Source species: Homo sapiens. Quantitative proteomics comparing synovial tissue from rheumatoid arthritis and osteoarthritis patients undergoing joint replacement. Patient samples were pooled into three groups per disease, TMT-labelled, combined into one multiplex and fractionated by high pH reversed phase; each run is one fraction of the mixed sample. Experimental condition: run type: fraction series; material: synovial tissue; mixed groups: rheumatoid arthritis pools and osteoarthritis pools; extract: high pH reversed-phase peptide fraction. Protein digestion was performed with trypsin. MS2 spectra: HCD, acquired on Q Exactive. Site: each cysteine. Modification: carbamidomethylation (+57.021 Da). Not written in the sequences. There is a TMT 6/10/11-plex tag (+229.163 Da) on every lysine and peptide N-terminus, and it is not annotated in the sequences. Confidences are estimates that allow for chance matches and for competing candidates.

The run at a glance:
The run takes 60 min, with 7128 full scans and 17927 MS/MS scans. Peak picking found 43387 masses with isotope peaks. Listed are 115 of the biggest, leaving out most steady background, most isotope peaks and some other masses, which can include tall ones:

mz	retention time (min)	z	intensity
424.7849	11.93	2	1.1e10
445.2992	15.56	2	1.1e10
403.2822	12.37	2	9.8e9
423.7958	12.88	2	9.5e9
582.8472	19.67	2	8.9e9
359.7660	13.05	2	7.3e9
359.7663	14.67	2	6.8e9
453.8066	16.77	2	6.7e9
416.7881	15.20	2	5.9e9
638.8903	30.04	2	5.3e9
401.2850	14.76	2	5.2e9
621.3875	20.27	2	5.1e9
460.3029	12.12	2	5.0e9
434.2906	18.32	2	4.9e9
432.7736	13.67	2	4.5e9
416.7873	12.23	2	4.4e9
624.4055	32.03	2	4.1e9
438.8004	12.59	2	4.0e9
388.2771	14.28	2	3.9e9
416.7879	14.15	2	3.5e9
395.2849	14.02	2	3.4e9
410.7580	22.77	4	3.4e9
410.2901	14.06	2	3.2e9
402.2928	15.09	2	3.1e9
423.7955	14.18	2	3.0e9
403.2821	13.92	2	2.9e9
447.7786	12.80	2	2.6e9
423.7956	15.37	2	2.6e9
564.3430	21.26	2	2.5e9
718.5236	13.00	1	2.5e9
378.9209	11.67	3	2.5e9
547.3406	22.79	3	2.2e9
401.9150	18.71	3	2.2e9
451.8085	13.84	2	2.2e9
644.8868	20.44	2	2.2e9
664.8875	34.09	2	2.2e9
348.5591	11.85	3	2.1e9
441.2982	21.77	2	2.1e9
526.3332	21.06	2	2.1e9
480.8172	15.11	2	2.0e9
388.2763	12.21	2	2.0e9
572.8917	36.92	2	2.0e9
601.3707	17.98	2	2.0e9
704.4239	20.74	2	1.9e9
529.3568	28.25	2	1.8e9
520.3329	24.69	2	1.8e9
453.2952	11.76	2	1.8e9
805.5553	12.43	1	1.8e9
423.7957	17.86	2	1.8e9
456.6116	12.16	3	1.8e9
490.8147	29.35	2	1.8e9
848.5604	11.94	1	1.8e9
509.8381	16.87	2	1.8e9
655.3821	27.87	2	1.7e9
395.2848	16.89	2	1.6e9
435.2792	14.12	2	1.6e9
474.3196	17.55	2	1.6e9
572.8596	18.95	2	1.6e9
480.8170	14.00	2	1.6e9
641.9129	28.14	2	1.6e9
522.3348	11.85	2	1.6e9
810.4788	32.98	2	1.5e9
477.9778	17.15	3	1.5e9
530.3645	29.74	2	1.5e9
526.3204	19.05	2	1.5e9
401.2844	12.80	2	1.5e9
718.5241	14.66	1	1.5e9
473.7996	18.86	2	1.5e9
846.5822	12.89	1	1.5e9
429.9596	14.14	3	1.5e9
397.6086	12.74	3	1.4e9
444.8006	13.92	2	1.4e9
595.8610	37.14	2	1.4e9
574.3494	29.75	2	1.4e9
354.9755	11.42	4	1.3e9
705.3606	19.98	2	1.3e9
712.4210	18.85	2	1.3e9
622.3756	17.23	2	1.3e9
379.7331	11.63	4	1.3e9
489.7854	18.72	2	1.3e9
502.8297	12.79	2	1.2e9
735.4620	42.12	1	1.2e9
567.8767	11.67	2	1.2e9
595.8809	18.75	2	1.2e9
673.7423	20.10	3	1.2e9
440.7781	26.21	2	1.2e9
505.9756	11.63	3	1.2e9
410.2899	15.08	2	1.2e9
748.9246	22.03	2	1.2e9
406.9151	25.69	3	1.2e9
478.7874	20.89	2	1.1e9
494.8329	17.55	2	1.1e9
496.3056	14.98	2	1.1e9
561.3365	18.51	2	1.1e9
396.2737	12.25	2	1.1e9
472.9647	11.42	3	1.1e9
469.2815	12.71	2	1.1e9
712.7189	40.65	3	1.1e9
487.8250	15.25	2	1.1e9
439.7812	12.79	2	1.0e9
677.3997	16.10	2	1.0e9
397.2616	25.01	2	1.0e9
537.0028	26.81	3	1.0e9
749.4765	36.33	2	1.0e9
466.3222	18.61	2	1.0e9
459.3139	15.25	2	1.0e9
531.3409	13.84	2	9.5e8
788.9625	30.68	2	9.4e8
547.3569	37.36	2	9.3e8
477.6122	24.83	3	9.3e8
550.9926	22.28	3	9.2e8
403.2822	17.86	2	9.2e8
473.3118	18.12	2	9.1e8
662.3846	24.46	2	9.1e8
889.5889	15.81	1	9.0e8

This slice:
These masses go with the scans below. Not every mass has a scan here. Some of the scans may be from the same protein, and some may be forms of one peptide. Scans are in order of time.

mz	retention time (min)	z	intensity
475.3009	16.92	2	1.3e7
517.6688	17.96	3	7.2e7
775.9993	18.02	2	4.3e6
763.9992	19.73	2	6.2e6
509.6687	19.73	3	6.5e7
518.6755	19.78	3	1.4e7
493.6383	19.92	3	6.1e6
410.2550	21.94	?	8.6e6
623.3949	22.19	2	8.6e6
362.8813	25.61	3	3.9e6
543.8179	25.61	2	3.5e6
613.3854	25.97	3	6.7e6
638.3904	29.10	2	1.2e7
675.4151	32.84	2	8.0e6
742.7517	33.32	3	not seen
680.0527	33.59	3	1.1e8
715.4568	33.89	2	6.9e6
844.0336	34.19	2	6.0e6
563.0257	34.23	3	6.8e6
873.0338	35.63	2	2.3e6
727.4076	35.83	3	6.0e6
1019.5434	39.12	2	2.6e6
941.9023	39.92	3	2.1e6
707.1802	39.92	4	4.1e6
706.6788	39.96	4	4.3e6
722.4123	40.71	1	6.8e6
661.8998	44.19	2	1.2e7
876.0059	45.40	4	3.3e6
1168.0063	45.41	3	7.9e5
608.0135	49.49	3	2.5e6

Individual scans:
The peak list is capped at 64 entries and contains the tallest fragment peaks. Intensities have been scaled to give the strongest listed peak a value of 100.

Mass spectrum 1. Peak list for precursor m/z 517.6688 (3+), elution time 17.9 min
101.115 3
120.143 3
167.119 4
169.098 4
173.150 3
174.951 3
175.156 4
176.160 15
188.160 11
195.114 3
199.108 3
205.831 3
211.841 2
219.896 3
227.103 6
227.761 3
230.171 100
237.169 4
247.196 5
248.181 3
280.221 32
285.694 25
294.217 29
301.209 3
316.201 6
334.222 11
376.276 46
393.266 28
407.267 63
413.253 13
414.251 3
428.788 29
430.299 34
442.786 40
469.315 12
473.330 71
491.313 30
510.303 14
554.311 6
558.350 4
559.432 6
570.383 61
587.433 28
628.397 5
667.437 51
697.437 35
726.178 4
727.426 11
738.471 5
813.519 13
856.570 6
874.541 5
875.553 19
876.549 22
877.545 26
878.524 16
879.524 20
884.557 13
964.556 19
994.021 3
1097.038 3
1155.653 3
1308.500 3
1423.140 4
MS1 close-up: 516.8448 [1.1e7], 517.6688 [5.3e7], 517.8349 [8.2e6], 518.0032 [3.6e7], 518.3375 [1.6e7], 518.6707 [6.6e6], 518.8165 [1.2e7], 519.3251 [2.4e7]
Likeliest peptide: KPEAPPPK
Estimated confidence: 99%
Source protein: Titin (TTN, Q8WZ42)
Annotation: 376.276 = y_1 | 473.330 = y_2 | 237.169 = y_2^2 | 570.383 = y_3 | 285.694 = y_3^2 | 667.437 = y_4 | 334.222 = y_4^2 | 738.471 = y_5 | 964.556 = y_7 | 587.433 = b_1 | 294.217 = b_1^2 | 813.519 = b_3 | 407.267 = b_3^2 | 884.557 = b_4 | 442.786 = b_4^2 | 491.313 = b_5^2 | 559.432 = a_1 | 856.570 = a_4 | 167.119 = int. PP-CO | 169.098 = int. AP | 195.114 = int. PP | 199.108 = int. PE-CO | 227.103 = int. PE | 230.171 = intact tag

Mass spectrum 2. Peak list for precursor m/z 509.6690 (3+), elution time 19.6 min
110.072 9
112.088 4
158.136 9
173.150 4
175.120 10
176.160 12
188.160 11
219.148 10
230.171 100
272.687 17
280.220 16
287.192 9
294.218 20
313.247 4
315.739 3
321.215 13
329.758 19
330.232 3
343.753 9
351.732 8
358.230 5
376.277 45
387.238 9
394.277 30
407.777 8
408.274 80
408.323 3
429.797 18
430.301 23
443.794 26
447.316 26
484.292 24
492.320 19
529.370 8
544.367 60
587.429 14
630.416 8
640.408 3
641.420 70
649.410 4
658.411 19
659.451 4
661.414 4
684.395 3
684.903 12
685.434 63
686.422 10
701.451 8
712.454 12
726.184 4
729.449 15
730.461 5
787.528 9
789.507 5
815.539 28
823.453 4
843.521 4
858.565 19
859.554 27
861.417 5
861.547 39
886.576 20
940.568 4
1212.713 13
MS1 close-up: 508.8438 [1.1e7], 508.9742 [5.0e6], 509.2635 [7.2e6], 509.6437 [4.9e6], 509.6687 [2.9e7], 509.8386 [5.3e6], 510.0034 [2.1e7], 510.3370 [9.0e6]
Likeliest peptide: KVEAPPAK
Estimated confidence: 99%
Source protein: Titin (TTN, Q8WZ42)
Annotation: 376.277 = y_1 | 447.316 = y_2 | 544.367 = y_3 | 272.687 = y_3^2 | 641.420 = y_4 | 321.215 = y_4^2 | 712.454 = y_5 | 940.568 = y_7 | 587.429 = b_1 | 294.218 = b_1^2 | 343.753 = b_2^2 | 815.539 = b_3 | 408.274 = b_3^2 | 886.576 = b_4 | 443.794 = b_4^2 | 492.320 = b_5^2 | 230.171 = intact tag

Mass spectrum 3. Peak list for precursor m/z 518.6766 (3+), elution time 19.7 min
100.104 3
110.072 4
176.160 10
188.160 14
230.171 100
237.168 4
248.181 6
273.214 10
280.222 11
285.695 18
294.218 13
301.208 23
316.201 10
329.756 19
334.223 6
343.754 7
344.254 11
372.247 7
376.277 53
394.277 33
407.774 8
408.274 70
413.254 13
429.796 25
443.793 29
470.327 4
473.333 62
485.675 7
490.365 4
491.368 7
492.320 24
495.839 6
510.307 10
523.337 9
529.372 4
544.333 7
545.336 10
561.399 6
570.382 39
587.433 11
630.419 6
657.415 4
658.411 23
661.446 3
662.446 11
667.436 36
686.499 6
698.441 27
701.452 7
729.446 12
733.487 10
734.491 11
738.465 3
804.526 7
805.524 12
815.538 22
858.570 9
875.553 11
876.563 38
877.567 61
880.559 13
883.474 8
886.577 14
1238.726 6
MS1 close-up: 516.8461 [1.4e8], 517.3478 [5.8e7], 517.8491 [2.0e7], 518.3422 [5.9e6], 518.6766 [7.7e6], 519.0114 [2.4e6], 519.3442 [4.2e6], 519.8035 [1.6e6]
Likeliest peptide: KVEAPPPK isolated at M+1
Estimated confidence: 99%
Source protein: Titin (TTN, Q8WZ42)
Annotation: 376.277 = y_1 | 473.333 = y_2 | 237.168 = y_2^2 | 570.382 = y_3 | 285.695 = y_3^2 | 667.436 = y_4 | 334.223 = y_4^2 | 587.433 = b_1 | 294.218 = b_1^2 | 686.499 = b_2 | 343.754 = b_2^2 | 815.538 = b_3 | 408.274 = b_3^2 | 886.577 = b_4 | 443.793 = b_4^2 | 492.320 = b_5^2 | 230.171 = intact tag | 344.254 = b_2^2+i

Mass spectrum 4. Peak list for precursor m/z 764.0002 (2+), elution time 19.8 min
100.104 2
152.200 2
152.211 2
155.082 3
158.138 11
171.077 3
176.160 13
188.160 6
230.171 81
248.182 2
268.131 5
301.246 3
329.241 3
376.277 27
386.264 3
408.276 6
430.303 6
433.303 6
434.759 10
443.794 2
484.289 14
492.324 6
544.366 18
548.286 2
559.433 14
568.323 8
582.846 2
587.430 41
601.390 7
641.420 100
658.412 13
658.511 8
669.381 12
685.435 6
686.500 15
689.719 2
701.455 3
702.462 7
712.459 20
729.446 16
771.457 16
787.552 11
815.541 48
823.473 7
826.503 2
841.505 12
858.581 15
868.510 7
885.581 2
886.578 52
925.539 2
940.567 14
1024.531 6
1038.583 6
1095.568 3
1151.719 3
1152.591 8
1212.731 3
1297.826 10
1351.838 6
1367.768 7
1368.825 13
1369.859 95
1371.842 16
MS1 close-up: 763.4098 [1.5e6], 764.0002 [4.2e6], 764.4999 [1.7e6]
Same neutral mass as scan 2, in a different charge state and at about the same time. The peaks in common include that scan's b_4, b_4^2, b_5^2, y_1, y_3, y_4, y_5 and y_7.
Likeliest peptide: KVEAPPAK
Estimated confidence: 99%
Source protein: Titin (TTN, Q8WZ42)
Annotation: 376.277 = y_1 | 544.366 = y_3 | 641.420 = y_4 | 712.459 = y_5 | 841.505 = y_6 | 940.567 = y_7 | 587.430 = b_1 | 686.500 = b_2 | 815.541 = b_3 | 886.578 = b_4 | 443.794 = b_4^2 | 492.324 = b_5^2 | 1151.719 = b_7 | 559.433 = a_1 | 658.511 = a_2 | 787.552 = a_3 | 858.581 = a_4 | 230.171 = intact tag

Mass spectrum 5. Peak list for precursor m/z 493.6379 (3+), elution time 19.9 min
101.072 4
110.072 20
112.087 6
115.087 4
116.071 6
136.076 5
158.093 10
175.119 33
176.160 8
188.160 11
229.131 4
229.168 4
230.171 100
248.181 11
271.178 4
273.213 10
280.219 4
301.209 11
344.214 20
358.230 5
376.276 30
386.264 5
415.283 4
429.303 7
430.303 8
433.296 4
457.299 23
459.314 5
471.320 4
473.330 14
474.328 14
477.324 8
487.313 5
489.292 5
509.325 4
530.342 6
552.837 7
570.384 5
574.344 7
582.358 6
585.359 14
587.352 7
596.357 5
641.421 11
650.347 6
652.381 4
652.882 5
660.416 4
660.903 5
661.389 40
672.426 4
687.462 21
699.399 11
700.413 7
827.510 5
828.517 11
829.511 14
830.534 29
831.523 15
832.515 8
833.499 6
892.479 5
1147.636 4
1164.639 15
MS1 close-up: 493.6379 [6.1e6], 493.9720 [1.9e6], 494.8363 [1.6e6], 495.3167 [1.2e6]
Likeliest peptide: KIESTSSLR
Estimated confidence: 90%
Source protein: Titin (TTN, Q8WZ42)
Annotation: 175.119 = y_1 | 650.347 = y_6 | 892.479 = y_8 | 415.283 = b_3^2 | 509.325 = b_5^2 | 552.837 = b_6^2 | 596.357 = b_7^2 | 158.093 = y_1-NH3 | 271.178 = y_2-NH3 | 587.352 = b_7-H2O^2 | 112.087 = imm. R-NH3 | 230.171 = intact tag

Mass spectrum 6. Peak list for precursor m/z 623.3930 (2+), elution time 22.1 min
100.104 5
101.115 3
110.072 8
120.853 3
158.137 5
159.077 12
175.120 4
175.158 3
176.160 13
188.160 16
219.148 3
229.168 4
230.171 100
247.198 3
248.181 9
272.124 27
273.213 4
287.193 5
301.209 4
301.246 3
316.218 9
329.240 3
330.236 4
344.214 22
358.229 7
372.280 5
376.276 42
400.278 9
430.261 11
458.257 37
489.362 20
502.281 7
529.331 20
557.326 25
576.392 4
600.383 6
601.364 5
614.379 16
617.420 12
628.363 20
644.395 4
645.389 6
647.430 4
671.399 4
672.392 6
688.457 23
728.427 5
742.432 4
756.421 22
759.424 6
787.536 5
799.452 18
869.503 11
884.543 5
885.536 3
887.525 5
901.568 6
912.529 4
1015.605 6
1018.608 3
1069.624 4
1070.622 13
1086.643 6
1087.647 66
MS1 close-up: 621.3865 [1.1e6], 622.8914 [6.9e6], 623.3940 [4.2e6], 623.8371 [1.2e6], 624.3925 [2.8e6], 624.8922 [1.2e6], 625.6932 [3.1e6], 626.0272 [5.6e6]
Likeliest peptide: NNVAQLK isolated at M+1
Estimated confidence: 99%
Source protein: Titin (TTN, Q8WZ42)
Annotation: 376.276 = y_1 | 489.362 = y_2 | 617.420 = y_3 | 688.457 = y_4 | 901.568 = y_6 | 344.214 = b_1 | 458.257 = b_2 | 557.326 = b_3 | 628.363 = b_4 | 756.421 = b_5 | 869.503 = b_6 | 884.543 = y_6-NH3 | 316.218 = a_1 | 430.261 = a_2 | 529.331 = a_3 | 728.427 = a_5 | 614.379 = precursor-NH3^2 | 230.171 = intact tag

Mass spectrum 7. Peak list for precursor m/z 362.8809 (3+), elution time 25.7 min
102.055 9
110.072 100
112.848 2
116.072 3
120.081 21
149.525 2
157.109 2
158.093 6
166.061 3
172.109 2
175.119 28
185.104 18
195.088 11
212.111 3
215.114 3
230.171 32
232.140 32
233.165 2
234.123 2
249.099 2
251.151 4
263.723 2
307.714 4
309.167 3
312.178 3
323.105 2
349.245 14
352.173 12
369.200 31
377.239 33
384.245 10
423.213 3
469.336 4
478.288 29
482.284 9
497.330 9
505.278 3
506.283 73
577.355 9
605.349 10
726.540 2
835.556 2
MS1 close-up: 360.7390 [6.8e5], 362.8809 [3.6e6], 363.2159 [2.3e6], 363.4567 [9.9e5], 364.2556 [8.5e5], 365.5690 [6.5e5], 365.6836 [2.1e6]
Likeliest peptide: FEVLHGR
Estimated confidence: 99%
Source protein: Titin (TTN, Q8WZ42)
Annotation: 175.119 = y_1 | 232.140 = y_2 | 369.200 = y_3 | 185.104 = y_3^2 | 482.284 = y_4 | 377.239 = b_1 | 506.283 = b_2 | 605.349 = b_3 | 157.109 = y_1-H2O | 158.093 = y_1-NH3 | 215.114 = y_2-NH3 | 352.173 = y_3-NH3 | 349.245 = a_1 | 478.288 = a_2 | 577.355 = a_3 | 195.088 = int. HG | 251.151 = int. LH | 102.055 = imm. E | 110.072 = imm. H | 120.081 = imm. F | 230.171 = intact tag

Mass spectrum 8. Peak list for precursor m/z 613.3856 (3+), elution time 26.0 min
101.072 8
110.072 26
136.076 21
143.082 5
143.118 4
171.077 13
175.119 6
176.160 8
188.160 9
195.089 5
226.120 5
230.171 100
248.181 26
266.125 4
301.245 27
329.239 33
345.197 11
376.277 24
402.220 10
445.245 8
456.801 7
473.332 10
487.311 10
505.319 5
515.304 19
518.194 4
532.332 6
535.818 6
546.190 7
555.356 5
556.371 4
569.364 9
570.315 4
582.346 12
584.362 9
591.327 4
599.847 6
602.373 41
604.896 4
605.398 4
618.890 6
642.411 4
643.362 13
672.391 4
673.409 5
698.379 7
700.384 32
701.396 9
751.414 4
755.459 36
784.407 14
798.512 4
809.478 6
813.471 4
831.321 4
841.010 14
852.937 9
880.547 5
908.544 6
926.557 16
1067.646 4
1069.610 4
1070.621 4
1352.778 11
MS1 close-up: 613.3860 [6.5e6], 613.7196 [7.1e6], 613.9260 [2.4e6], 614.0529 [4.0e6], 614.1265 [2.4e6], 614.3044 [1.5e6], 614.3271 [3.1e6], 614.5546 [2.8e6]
Likeliest peptide: VPEKPQVPEK
Estimated confidence: 99%
Source protein: Titin (TTN, Q8WZ42)
Annotation: 376.277 = y_1 | 505.319 = y_2 | 602.373 = y_3 | 926.557 = y_6 | 642.411 = y_7^2 | 755.459 = y_9^2 | 329.239 = b_1 | 456.801 = b_4^2 | 618.890 = b_7^2 | 487.311 = y_2-H2O | 584.362 = y_3-H2O | 908.544 = y_6-H2O | 301.245 = a_1 | 809.478 = int. PEKPQ | 101.072 = imm. Q | 230.171 = intact tag

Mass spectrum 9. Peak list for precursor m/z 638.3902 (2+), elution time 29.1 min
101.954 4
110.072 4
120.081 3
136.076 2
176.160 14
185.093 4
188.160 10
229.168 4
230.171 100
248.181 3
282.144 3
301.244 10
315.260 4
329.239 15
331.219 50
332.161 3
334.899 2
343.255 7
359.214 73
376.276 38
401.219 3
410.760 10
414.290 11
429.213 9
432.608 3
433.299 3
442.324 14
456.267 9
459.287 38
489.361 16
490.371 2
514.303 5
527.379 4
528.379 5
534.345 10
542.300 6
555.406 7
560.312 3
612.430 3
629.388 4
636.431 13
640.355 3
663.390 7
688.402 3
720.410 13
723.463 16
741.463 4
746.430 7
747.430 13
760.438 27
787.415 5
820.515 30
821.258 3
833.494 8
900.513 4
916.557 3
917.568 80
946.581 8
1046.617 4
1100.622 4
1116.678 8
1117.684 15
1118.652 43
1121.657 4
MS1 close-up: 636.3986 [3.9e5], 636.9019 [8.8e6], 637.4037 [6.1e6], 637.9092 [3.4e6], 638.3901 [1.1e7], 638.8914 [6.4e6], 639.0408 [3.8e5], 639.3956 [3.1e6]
Likeliest peptide: EPPSFIK
Estimated confidence: 99%
Source protein: Titin (TTN, Q8WZ42)
Annotation: 376.276 = y_1 | 489.361 = y_2 | 636.431 = y_3 | 723.463 = y_4 | 820.515 = y_5 | 410.760 = y_5^2 | 917.568 = y_6 | 459.287 = y_6^2 | 359.214 = b_1 | 456.267 = b_2 | 640.355 = b_4 | 787.415 = b_5 | 900.513 = b_6 | 331.219 = a_1 | 629.388 = precursor-H2O^2 | 185.093 = int. PS | 282.144 = int. PPS | 332.161 = int. PSF | 429.213 = int. PPSF | 542.300 = int. PPSFI | 120.081 = imm. F | 230.171 = intact tag
Apparently also in the isolation window: VLLGETGK [z=2] - 433.299 = y_2 | 442.324 = b_2 | 534.345 = y_3 | 555.406 = b_3 | 612.430 = b_4 | 663.390 = y_4 | 720.410 = y_5 | 833.494 = y_6 | 946.581 = y_7

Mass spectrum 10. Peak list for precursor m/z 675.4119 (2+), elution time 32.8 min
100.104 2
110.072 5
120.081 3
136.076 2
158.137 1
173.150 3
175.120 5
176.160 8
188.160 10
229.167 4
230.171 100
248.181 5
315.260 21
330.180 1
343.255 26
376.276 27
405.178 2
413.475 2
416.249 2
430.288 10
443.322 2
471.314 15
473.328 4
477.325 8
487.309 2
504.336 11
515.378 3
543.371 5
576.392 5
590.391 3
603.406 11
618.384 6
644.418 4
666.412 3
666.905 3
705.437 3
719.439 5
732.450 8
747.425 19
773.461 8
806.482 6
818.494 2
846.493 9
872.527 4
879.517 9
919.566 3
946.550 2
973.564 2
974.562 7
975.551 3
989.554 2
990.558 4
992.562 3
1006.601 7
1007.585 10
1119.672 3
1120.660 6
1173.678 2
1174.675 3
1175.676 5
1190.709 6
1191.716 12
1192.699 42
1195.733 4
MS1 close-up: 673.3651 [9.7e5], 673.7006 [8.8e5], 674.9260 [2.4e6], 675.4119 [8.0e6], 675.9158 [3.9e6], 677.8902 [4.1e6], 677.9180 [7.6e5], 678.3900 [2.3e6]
Likeliest peptide: LQFEVQK
Estimated confidence: 90%
Source protein: Titin (TTN, Q8WZ42)
Annotation: 376.276 = y_1 | 504.336 = y_2 | 603.406 = y_3 | 732.450 = y_4 | 879.517 = y_5 | 1007.585 = y_6 | 343.255 = b_1 | 471.314 = b_2 | 618.384 = b_3 | 747.425 = b_4 | 846.493 = b_5 | 974.562 = b_6 | 487.309 = y_2-NH3 | 989.554 = y_6-H2O | 990.558 = y_6-NH3 | 315.260 = a_1 | 443.322 = a_2 | 590.391 = a_3 | 666.412 = precursor-H2O^2 | 666.905 = precursor-NH3^2 | 405.178 = int. QFE | 120.081 = imm. F | 230.171 = intact tag
Apparently also in the isolation window: LSITEVTK [z=2] - 430.288 = b_2 | 477.325 = y_2 | 543.371 = b_3 | 576.392 = y_3 | 644.418 = b_4 | 705.437 = y_4 | 773.461 = b_5 | 806.482 = y_5 | 872.527 = b_6 | 919.566 = y_6 | 1006.601 = y_7

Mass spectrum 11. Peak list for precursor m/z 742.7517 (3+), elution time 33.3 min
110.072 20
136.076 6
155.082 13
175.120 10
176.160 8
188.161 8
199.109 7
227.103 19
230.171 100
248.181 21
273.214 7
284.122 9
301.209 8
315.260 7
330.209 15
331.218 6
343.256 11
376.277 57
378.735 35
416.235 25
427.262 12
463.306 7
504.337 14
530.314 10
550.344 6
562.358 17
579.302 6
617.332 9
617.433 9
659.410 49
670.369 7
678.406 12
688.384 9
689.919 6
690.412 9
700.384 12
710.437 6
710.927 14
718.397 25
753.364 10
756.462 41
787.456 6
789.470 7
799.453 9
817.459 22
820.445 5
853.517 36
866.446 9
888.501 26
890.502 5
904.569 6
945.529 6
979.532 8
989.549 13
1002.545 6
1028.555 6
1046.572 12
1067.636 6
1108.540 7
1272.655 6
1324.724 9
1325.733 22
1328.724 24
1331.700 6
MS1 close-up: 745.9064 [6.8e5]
Likeliest peptide: TQASTVATGPEVPPPWK isolated at M+2
Estimated confidence: 99%
Source protein: Titin (TTN, Q8WZ42)
Annotation: 376.277 = y_1 | 562.358 = y_2 | 659.410 = y_3 | 330.209 = y_3^2 | 756.462 = y_4 | 378.735 = y_4^2 | 853.517 = y_5 | 427.262 = y_5^2 | 331.218 = b_1 | 530.314 = b_3 | 718.397 = b_5 | 817.459 = b_6 | 888.501 = b_7 | 989.549 = b_8 | 1046.572 = b_9 | 700.384 = b_5-H2O | 799.453 = b_6-H2O | 1028.555 = b_9-H2O | 789.470 = a_6 | 155.082 = int. GP | 199.109 = int. PE-CO | 227.103 = int. PE | 617.332 = int. PEVPPP | 230.171 = intact tag

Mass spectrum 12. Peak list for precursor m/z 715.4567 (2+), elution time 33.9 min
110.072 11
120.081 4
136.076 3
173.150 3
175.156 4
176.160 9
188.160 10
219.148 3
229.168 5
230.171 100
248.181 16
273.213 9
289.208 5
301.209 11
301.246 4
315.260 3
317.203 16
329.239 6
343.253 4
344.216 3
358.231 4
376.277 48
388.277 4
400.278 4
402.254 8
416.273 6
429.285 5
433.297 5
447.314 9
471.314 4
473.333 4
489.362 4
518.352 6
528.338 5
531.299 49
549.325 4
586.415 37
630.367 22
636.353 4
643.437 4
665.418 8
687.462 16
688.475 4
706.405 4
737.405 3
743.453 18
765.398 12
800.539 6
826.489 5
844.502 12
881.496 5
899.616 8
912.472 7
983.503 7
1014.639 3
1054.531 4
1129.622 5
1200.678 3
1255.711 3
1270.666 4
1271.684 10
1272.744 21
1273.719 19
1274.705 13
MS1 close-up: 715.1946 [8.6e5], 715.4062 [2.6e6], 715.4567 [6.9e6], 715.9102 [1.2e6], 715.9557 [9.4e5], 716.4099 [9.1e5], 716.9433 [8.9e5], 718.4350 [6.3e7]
Likeliest peptide: SVDVITPLK
Estimated confidence: 99%
Source protein: Titin (TTN, Q8WZ42)
Annotation: 376.277 = y_1 | 489.362 = y_2 | 586.415 = y_3 | 687.462 = y_4 | 800.539 = y_5 | 899.616 = y_6 | 1014.639 = y_7 | 317.203 = b_1 | 416.273 = b_2 | 531.299 = b_3 | 630.367 = b_4 | 743.453 = b_5 | 844.502 = b_6 | 826.489 = b_6-H2O | 289.208 = a_1 | 388.277 = a_2 | 230.171 = intact tag

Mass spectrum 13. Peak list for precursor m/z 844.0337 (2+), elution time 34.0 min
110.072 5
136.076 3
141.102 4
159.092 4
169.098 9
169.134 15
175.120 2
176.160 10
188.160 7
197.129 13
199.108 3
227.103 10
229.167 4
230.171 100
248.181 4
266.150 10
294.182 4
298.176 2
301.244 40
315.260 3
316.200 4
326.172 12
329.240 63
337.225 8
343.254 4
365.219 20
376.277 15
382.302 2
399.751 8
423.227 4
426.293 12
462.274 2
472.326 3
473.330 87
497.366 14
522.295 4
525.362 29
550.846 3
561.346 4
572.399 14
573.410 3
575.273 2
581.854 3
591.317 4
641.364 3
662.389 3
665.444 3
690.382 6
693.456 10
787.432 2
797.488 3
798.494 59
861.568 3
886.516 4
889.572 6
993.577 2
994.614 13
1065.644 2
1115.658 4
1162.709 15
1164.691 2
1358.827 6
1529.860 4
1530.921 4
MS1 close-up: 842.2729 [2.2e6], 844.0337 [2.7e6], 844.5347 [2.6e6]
Likeliest peptide: VPVPAPVPEVPK
Estimated confidence: 99%
Source protein: a variant or close relative of Titin (TTN, Q8WZ42)
Annotation: 376.277 = y_1 | 473.330 = y_2 | 572.399 = y_3 | 798.494 = y_5 | 994.614 = y_7 | 1065.644 = y_8 | 1162.709 = y_9 | 581.854 = y_9^2 | 1358.827 = y_11 | 329.240 = b_1 | 426.293 = b_2 | 525.362 = b_3 | 693.456 = b_5 | 889.572 = b_7 | 301.244 = a_1 | 497.366 = a_3 | 141.102 = int. PA-CO | 169.098 = int. PA | 169.134 = int. PV-CO | 197.129 = int. PV | 199.108 = int. PE-CO | 227.103 = int. PE | 266.150 = int. PAP | 294.182 = int. PVP | 326.172 = int. VPE | 365.219 = int. PVPA | 423.227 = int. PVPE | 462.274 = int. PVPAP | 522.295 = int. PVPEV | 591.317 = int. PAPVPE | 230.171 = intact tag

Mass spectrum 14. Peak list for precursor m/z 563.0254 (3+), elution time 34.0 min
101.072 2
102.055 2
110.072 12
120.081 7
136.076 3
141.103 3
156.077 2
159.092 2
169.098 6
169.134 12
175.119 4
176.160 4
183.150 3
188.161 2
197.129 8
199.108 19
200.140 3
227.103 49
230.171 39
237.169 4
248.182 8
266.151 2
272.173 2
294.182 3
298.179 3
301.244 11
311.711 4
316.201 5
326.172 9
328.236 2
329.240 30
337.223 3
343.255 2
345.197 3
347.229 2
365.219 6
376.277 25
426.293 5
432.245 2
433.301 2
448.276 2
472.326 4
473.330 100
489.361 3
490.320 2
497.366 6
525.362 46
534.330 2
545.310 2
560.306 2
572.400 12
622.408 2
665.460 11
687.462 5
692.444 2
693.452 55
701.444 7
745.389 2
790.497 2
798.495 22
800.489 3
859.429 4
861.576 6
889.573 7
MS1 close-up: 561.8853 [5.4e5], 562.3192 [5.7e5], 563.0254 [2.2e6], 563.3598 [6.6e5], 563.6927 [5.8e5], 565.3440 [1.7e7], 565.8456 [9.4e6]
Same neutral mass as scan 13, in a different charge state and at about the same time. The peaks in common include that scan's b_2, b_3, b_5, b_7, y_1, y_2, y_3 and y_5.
Likeliest peptide: VPVPAPVPEVPK
Estimated confidence: 99%
Source protein: a variant or close relative of Titin (TTN, Q8WZ42)
Annotation: 376.277 = y_1 | 473.330 = y_2 | 237.169 = y_2^2 | 572.400 = y_3 | 701.444 = y_4 | 798.495 = y_5 | 329.240 = b_1 | 426.293 = b_2 | 525.362 = b_3 | 693.452 = b_5 | 790.497 = b_6 | 889.573 = b_7 | 301.244 = a_1 | 497.366 = a_3 | 665.460 = a_5 | 861.576 = a_7 | 141.103 = int. PA-CO | 169.098 = int. PA | 169.134 = int. PV-CO | 197.129 = int. PV | 199.108 = int. PE-CO | 227.103 = int. PE | 266.151 = int. PAP | 294.182 = int. PVP | 326.172 = int. VPE | 365.219 = int. PVPA | 102.055 = imm. E | 230.171 = intact tag

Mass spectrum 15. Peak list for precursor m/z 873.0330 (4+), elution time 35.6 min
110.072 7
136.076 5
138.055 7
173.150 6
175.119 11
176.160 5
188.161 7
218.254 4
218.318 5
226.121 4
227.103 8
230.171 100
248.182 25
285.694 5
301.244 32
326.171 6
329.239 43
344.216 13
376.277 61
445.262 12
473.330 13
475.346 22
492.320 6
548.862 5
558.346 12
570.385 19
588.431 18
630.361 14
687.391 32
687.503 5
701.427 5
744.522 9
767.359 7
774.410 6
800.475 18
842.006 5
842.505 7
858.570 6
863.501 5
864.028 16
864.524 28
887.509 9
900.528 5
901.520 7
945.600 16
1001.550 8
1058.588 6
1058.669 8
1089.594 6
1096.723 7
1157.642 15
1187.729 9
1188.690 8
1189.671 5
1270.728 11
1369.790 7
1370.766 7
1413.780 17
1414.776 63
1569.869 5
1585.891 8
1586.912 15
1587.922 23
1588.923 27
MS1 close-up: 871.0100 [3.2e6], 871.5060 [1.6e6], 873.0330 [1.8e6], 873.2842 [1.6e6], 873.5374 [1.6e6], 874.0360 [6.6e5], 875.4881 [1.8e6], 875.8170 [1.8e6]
Likeliest peptide: KVPEAIPPKPESPPPEVPEVLPPK isolated at M+1
Estimated confidence: 55%
Source protein: a variant or close relative of Titin (TTN, Q8WZ42), if the peptide is right
Annotation: 376.277 = y_1 | 473.330 = y_2 | 570.385 = y_3 | 285.694 = y_3^2 | 492.320 = b_5^2 | 1096.723 = b_6 | 548.862 = b_6^2 | 230.171 = intact tag

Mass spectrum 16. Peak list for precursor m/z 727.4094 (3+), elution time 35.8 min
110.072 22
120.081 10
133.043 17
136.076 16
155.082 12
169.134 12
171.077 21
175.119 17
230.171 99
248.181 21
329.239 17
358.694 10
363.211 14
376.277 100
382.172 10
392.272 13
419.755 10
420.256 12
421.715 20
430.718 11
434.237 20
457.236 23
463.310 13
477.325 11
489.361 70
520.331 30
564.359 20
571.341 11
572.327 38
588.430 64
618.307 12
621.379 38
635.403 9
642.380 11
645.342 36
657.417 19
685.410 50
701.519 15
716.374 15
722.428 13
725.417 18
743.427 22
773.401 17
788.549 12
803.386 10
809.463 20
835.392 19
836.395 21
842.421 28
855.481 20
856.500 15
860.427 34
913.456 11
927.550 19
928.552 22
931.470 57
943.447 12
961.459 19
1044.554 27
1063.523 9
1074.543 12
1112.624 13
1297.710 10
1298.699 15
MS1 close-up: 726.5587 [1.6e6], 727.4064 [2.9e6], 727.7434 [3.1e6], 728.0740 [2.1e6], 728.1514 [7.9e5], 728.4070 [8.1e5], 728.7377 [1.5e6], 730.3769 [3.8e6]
Likeliest peptide: VSNDAGSALCTSSIVIK
Estimated confidence: 99%
Source protein: Titin (TTN, Q8WZ42)
Annotation: 376.277 = y_1 | 489.361 = y_2 | 588.430 = y_3 | 701.519 = y_4 | 788.549 = y_5 | 329.239 = b_1 | 645.342 = b_4 | 716.374 = b_5 | 773.401 = b_6 | 860.427 = b_7 | 931.470 = b_8 | 1044.554 = b_9 | 842.421 = b_7-H2O | 913.456 = b_8-H2O | 133.043 = imm. C(cam) | 230.171 = intact tag

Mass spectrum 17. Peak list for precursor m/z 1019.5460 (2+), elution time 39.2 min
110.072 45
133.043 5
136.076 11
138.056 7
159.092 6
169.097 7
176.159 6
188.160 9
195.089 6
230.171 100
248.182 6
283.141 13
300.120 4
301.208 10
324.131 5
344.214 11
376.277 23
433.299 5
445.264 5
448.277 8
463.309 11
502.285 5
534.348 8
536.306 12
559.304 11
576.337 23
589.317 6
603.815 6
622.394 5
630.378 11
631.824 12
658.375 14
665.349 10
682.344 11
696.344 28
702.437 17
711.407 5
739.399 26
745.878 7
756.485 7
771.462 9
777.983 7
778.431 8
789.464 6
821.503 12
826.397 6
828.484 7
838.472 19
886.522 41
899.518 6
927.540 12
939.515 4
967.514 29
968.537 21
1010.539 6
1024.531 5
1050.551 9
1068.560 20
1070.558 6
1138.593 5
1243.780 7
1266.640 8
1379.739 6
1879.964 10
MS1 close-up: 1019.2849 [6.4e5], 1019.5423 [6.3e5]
Likeliest peptide: NTGGVLGASCILECK isolated at M+1
Estimated confidence: 99%
Source protein: Titin (TTN, Q8WZ42)
Annotation: 376.277 = y_1 | 536.306 = y_2 | 665.349 = y_3 | 778.431 = y_4 | 1138.593 = y_7 | 1266.640 = y_9 | 1379.739 = y_10 | 344.214 = b_1 | 445.264 = b_2 | 502.285 = b_3 | 559.304 = b_4 | 658.375 = b_5 | 771.462 = b_6 | 828.484 = b_7 | 899.518 = b_8 | 968.537 = b_9-H2O | 630.378 = a_5 | 1010.539 = precursor-NH3^2 | 133.043 = imm. C(cam) | 230.171 = intact tag

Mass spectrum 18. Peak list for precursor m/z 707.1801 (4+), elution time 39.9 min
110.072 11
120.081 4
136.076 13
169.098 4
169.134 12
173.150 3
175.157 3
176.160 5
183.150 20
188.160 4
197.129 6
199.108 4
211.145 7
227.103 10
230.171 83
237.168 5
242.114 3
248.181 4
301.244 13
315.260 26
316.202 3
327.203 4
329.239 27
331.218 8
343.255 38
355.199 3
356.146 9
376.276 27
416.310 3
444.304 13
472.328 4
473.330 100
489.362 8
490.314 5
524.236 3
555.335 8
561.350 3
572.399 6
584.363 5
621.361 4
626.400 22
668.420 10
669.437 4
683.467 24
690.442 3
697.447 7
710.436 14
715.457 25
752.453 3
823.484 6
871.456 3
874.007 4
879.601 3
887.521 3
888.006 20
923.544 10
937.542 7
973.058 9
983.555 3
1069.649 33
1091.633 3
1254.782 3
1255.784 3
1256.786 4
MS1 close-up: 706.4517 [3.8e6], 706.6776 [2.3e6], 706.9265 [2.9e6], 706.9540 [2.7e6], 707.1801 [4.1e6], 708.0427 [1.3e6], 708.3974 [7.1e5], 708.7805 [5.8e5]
Likeliest peptide: VPELPEKPAPEEVAPVPIPK isolated at M+2
Estimated confidence: 99%
Source protein: Titin (TTN, Q8WZ42)
Annotation: 376.276 = y_1 | 473.330 = y_2 | 237.168 = y_2^2 | 683.467 = y_4 | 329.239 = b_1 | 555.335 = b_3 | 668.420 = b_4 | 710.436 = b_9^2 | 823.484 = b_11^2 | 888.006 = b_12^2 | 937.542 = b_13^2 | 973.058 = b_14^2 | 301.244 = a_1 | 169.098 = int. PA | 169.134 = int. PV-CO | 183.150 = int. LP-CO | 197.129 = int. PV | 199.108 = int. PE-CO | 211.145 = int. LP | 227.103 = int. PE | 356.146 = int. PEE | 524.236 = int. PAPEE | 584.363 = int. PEK | 697.447 = int. LPEK | 752.453 = int. PEKPA | 923.544 = int. PELPEK | 230.171 = intact tag

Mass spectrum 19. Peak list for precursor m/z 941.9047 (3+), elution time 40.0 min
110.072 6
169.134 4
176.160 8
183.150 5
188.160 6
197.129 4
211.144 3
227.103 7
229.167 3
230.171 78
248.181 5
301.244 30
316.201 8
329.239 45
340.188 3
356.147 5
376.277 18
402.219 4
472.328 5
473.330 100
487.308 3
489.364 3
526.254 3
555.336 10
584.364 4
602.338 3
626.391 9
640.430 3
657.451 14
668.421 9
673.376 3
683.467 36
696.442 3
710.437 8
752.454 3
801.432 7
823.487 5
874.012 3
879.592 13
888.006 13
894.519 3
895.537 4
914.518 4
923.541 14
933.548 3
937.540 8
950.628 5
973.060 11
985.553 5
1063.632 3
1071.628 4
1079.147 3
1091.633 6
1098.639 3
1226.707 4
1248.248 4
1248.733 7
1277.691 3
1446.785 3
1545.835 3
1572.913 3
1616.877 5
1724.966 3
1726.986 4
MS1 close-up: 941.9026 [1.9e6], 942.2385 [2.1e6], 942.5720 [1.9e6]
Likeliest peptide: VPELPEKPAPEEVAPVPIPK
Estimated confidence: 99%
Source protein: Titin (TTN, Q8WZ42)
Annotation: 376.277 = y_1 | 473.330 = y_2 | 683.467 = y_4 | 879.592 = y_6 | 950.628 = y_7 | 1572.913 = y_13 | 329.239 = b_1 | 555.336 = b_3 | 668.421 = b_4 | 894.519 = b_6 | 626.391 = b_7^2 | 710.437 = b_9^2 | 823.487 = b_11^2 | 888.006 = b_12^2 | 937.540 = b_13^2 | 973.060 = b_14^2 | 301.244 = a_1 | 169.134 = int. PV-CO | 183.150 = int. LP-CO | 197.129 = int. PV | 211.144 = int. LP | 227.103 = int. PE | 340.188 = int. PEL | 356.147 = int. PEE | 487.308 = int. EK | 526.254 = int. PEEVA | 584.364 = int. PEK | 752.454 = int. PEKPA | 923.541 = int. PELPEK | 230.171 = intact tag

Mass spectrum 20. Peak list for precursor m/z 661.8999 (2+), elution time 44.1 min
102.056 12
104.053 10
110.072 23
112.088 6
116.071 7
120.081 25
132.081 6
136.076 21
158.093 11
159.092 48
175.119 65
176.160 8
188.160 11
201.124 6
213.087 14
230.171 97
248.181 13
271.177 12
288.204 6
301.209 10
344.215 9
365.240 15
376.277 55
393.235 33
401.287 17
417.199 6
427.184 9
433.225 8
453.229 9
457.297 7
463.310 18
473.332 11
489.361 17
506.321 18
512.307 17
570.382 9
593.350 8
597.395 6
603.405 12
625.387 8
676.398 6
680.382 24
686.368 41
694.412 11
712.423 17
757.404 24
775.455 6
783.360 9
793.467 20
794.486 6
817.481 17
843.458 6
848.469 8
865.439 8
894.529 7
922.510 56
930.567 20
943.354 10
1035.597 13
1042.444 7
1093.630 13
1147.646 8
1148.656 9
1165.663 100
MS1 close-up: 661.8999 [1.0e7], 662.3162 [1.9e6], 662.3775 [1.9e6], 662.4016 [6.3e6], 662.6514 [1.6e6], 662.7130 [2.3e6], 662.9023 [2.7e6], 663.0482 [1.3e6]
Likeliest peptide: YISSLEILR
Estimated confidence: 99%
Source protein: Titin (TTN, Q8WZ42)
Annotation: 175.119 = y_1 | 288.204 = y_2 | 401.287 = y_3 | 817.481 = y_7 | 930.567 = y_8 | 393.235 = b_1 | 506.321 = b_2 | 593.350 = b_3 | 680.382 = b_4 | 793.467 = b_5 | 922.510 = b_6 | 1035.597 = b_7 | 158.093 = y_1-NH3 | 271.177 = y_2-NH3 | 775.455 = b_5-H2O | 365.240 = a_1 | 417.199 = int. SSLE | 102.056 = imm. E | 112.088 = imm. R-NH3 | 136.076 = imm. Y | 230.171 = intact tag
Apparently also in the isolation window: APNISMPDVDLNLK [z=3] - 376.277 = y_1 | 489.361 = y_2 | 512.307 = b_3 | 603.405 = y_3 | 625.387 = b_4 | 712.423 = b_5 | 843.458 = b_6

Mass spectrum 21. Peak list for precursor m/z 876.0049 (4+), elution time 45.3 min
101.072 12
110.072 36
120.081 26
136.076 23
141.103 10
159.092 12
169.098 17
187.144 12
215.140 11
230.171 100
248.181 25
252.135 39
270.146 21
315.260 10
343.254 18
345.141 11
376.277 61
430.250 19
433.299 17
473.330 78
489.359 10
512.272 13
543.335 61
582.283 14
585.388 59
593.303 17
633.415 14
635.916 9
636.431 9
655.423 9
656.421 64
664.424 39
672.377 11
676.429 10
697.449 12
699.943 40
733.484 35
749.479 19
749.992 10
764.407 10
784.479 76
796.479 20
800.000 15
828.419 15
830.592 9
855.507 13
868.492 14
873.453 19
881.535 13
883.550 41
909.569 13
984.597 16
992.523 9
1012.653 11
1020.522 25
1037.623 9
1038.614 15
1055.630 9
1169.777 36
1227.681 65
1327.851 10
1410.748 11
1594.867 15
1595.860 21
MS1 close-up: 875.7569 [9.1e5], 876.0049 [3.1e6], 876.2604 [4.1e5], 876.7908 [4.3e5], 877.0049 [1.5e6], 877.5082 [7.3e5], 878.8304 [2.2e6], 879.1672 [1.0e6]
Likeliest peptide: AELIQVTAGDPATLEYTVAGTPELKPK isolated at M+1
Estimated confidence: 99%
Source protein: Titin (TTN, Q8WZ42)
Annotation: 376.277 = y_1 | 473.330 = y_2 | 830.592 = y_3 | 1169.777 = y_6 | 585.388 = y_6^2 | 635.916 = y_7^2 | 1327.851 = y_8 | 664.424 = y_8^2 | 699.943 = y_9^2 | 749.479 = y_10^2 | 800.000 = y_11^2 | 881.535 = y_12^2 | 430.250 = b_2 | 543.335 = b_3 | 656.421 = b_4 | 784.479 = b_5 | 883.550 = b_6 | 984.597 = b_7 | 1055.630 = b_8 | 1227.681 = b_10 | 655.423 = y_8-H2O^2 | 1037.623 = b_8-H2O | 1038.614 = b_8-NH3 | 141.103 = int. PA-CO | 169.098 = int. PA | 187.144 = int. TL-CO | 215.140 = int. TL | 252.135 = int. PAT-H2O | 270.146 = int. PAT | 345.141 = int. TAGD | 512.272 = int. PATLE | 697.449 = int. PELK | 101.072 = imm. Q | 136.076 = imm. Y | 230.171 = intact tag

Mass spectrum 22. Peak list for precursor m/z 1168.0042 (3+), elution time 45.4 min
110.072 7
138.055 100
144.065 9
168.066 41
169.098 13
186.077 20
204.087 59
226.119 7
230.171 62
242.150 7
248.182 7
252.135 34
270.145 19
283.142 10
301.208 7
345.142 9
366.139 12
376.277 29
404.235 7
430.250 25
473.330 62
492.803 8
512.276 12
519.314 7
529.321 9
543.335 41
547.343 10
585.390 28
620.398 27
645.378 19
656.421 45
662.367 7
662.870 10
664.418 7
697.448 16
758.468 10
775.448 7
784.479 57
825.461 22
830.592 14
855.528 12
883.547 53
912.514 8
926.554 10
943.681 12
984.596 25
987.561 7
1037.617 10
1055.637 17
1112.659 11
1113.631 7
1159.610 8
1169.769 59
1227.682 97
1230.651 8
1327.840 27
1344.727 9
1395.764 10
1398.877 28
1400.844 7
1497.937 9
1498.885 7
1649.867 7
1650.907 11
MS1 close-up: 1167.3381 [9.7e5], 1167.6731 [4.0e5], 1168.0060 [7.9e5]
Likeliest peptide: AELIQVTAGDPATLEYTVAGTPELKPK isolated at M+2
Estimated confidence: 99%
Source protein: Titin (TTN, Q8WZ42)
Annotation: 376.277 = y_1 | 473.330 = y_2 | 830.592 = y_3 | 943.681 = y_4 | 1169.769 = y_6 | 585.390 = y_6^2 | 1327.840 = y_8 | 664.418 = y_8^2 | 1398.877 = y_9 | 1497.937 = y_10 | 301.208 = b_1 | 430.250 = b_2 | 543.335 = b_3 | 656.421 = b_4 | 784.479 = b_5 | 883.547 = b_6 | 984.596 = b_7 | 1055.637 = b_8 | 1112.659 = b_9 | 1227.682 = b_10 | 1395.764 = b_12 | 1037.617 = b_8-H2O | 169.098 = int. PA | 242.150 = int. IQ | 252.135 = int. PAT-H2O | 270.145 = int. PAT | 345.142 = int. TAGD | 512.276 = int. PATLE | 697.448 = int. PELK | 230.171 = intact tag

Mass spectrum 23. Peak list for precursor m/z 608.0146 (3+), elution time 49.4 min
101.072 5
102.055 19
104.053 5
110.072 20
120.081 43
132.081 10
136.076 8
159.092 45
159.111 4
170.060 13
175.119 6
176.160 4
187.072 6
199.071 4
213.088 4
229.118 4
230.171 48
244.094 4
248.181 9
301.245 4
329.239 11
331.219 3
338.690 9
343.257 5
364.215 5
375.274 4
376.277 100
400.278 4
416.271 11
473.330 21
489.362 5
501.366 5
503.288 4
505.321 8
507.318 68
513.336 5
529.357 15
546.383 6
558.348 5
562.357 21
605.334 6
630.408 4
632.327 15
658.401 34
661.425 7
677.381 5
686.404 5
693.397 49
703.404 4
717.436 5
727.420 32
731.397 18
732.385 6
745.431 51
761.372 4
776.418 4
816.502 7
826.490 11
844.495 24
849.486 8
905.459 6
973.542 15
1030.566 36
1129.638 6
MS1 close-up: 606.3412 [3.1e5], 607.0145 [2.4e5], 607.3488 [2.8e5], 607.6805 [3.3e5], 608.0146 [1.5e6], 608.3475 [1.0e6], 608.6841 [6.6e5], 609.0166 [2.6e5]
Likeliest peptide: VSLESVEGVWMK
Estimated confidence: 99%
Source protein: Titin (TTN, Q8WZ42)
Annotation: 376.277 = y_1 | 507.318 = y_2 | 693.397 = y_3 | 849.486 = y_5 | 329.239 = b_1 | 416.271 = b_2 | 529.357 = b_3 | 658.401 = b_4 | 745.431 = b_5 | 844.495 = b_6 | 973.542 = b_7 | 1030.566 = b_8 | 1129.638 = b_9 | 338.690 = y_3-NH3^2 | 727.420 = b_5-H2O | 826.490 = b_6-H2O | 301.245 = a_1 | 501.366 = a_3 | 630.408 = a_4 | 717.436 = a_5 | 816.502 = a_6 | 187.072 = int. EG | 229.118 = int. VE | 102.055 = imm. E | 104.053 = imm. M | 159.092 = imm. W | 230.171 = intact tag

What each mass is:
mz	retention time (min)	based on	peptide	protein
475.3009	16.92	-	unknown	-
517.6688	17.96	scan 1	KPEAPPPK	TTN
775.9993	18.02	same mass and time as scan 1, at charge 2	KPEAPPPK	TTN
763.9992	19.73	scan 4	KVEAPPAK	TTN
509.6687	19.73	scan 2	KVEAPPAK	TTN
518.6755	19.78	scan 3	KVEAPPPK isolated at M+1	TTN
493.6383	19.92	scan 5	KIESTSSLR	TTN
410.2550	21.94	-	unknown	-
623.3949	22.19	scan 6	NNVAQLK isolated at M+1	TTN
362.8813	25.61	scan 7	FEVLHGR	TTN
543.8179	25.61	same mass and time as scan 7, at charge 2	FEVLHGR	TTN
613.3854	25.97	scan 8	VPEKPQVPEK	TTN
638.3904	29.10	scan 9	EPPSFIK	TTN
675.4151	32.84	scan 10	LQFEVQK	TTN
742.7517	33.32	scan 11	TQASTVATGPEVPPPWK isolated at M+2	TTN
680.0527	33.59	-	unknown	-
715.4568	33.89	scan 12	SVDVITPLK	TTN
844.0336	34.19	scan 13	VPVPAPVPEVPK	a variant or close relative of TTN
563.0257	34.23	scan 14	VPVPAPVPEVPK	a variant or close relative of TTN
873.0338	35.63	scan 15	KVPEAIPPKPESPPPEVPEVLPPK isolated at M+1 (uncertain)	a variant or close relative of TTN, if the peptide is right
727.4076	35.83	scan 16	VSNDAGSALCTSSIVIK	TTN
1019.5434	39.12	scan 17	NTGGVLGASCILECK isolated at M+1	TTN
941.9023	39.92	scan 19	VPELPEKPAPEEVAPVPIPK	TTN
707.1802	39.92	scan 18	VPELPEKPAPEEVAPVPIPK isolated at M+2	TTN
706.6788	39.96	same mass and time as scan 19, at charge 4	VPELPEKPAPEEVAPVPIPK	TTN
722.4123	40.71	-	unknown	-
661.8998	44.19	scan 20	YISSLEILR	TTN
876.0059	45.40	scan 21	AELIQVTAGDPATLEYTVAGTPELKPK isolated at M+1	TTN
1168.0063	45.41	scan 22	AELIQVTAGDPATLEYTVAGTPELKPK isolated at M+2	TTN
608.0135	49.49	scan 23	VSLESVEGVWMK	TTN

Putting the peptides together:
- Scans 1, 2, 3, 4, 5, 6, 7, 8, 9, 10, 11, 12, 13, 14, 16, 17, 18, 19, 20, 21, 22 and 23: 18 peptides of Titin (TTN, Q8WZ42) or of its close relatives. Scan 15 may belong here too.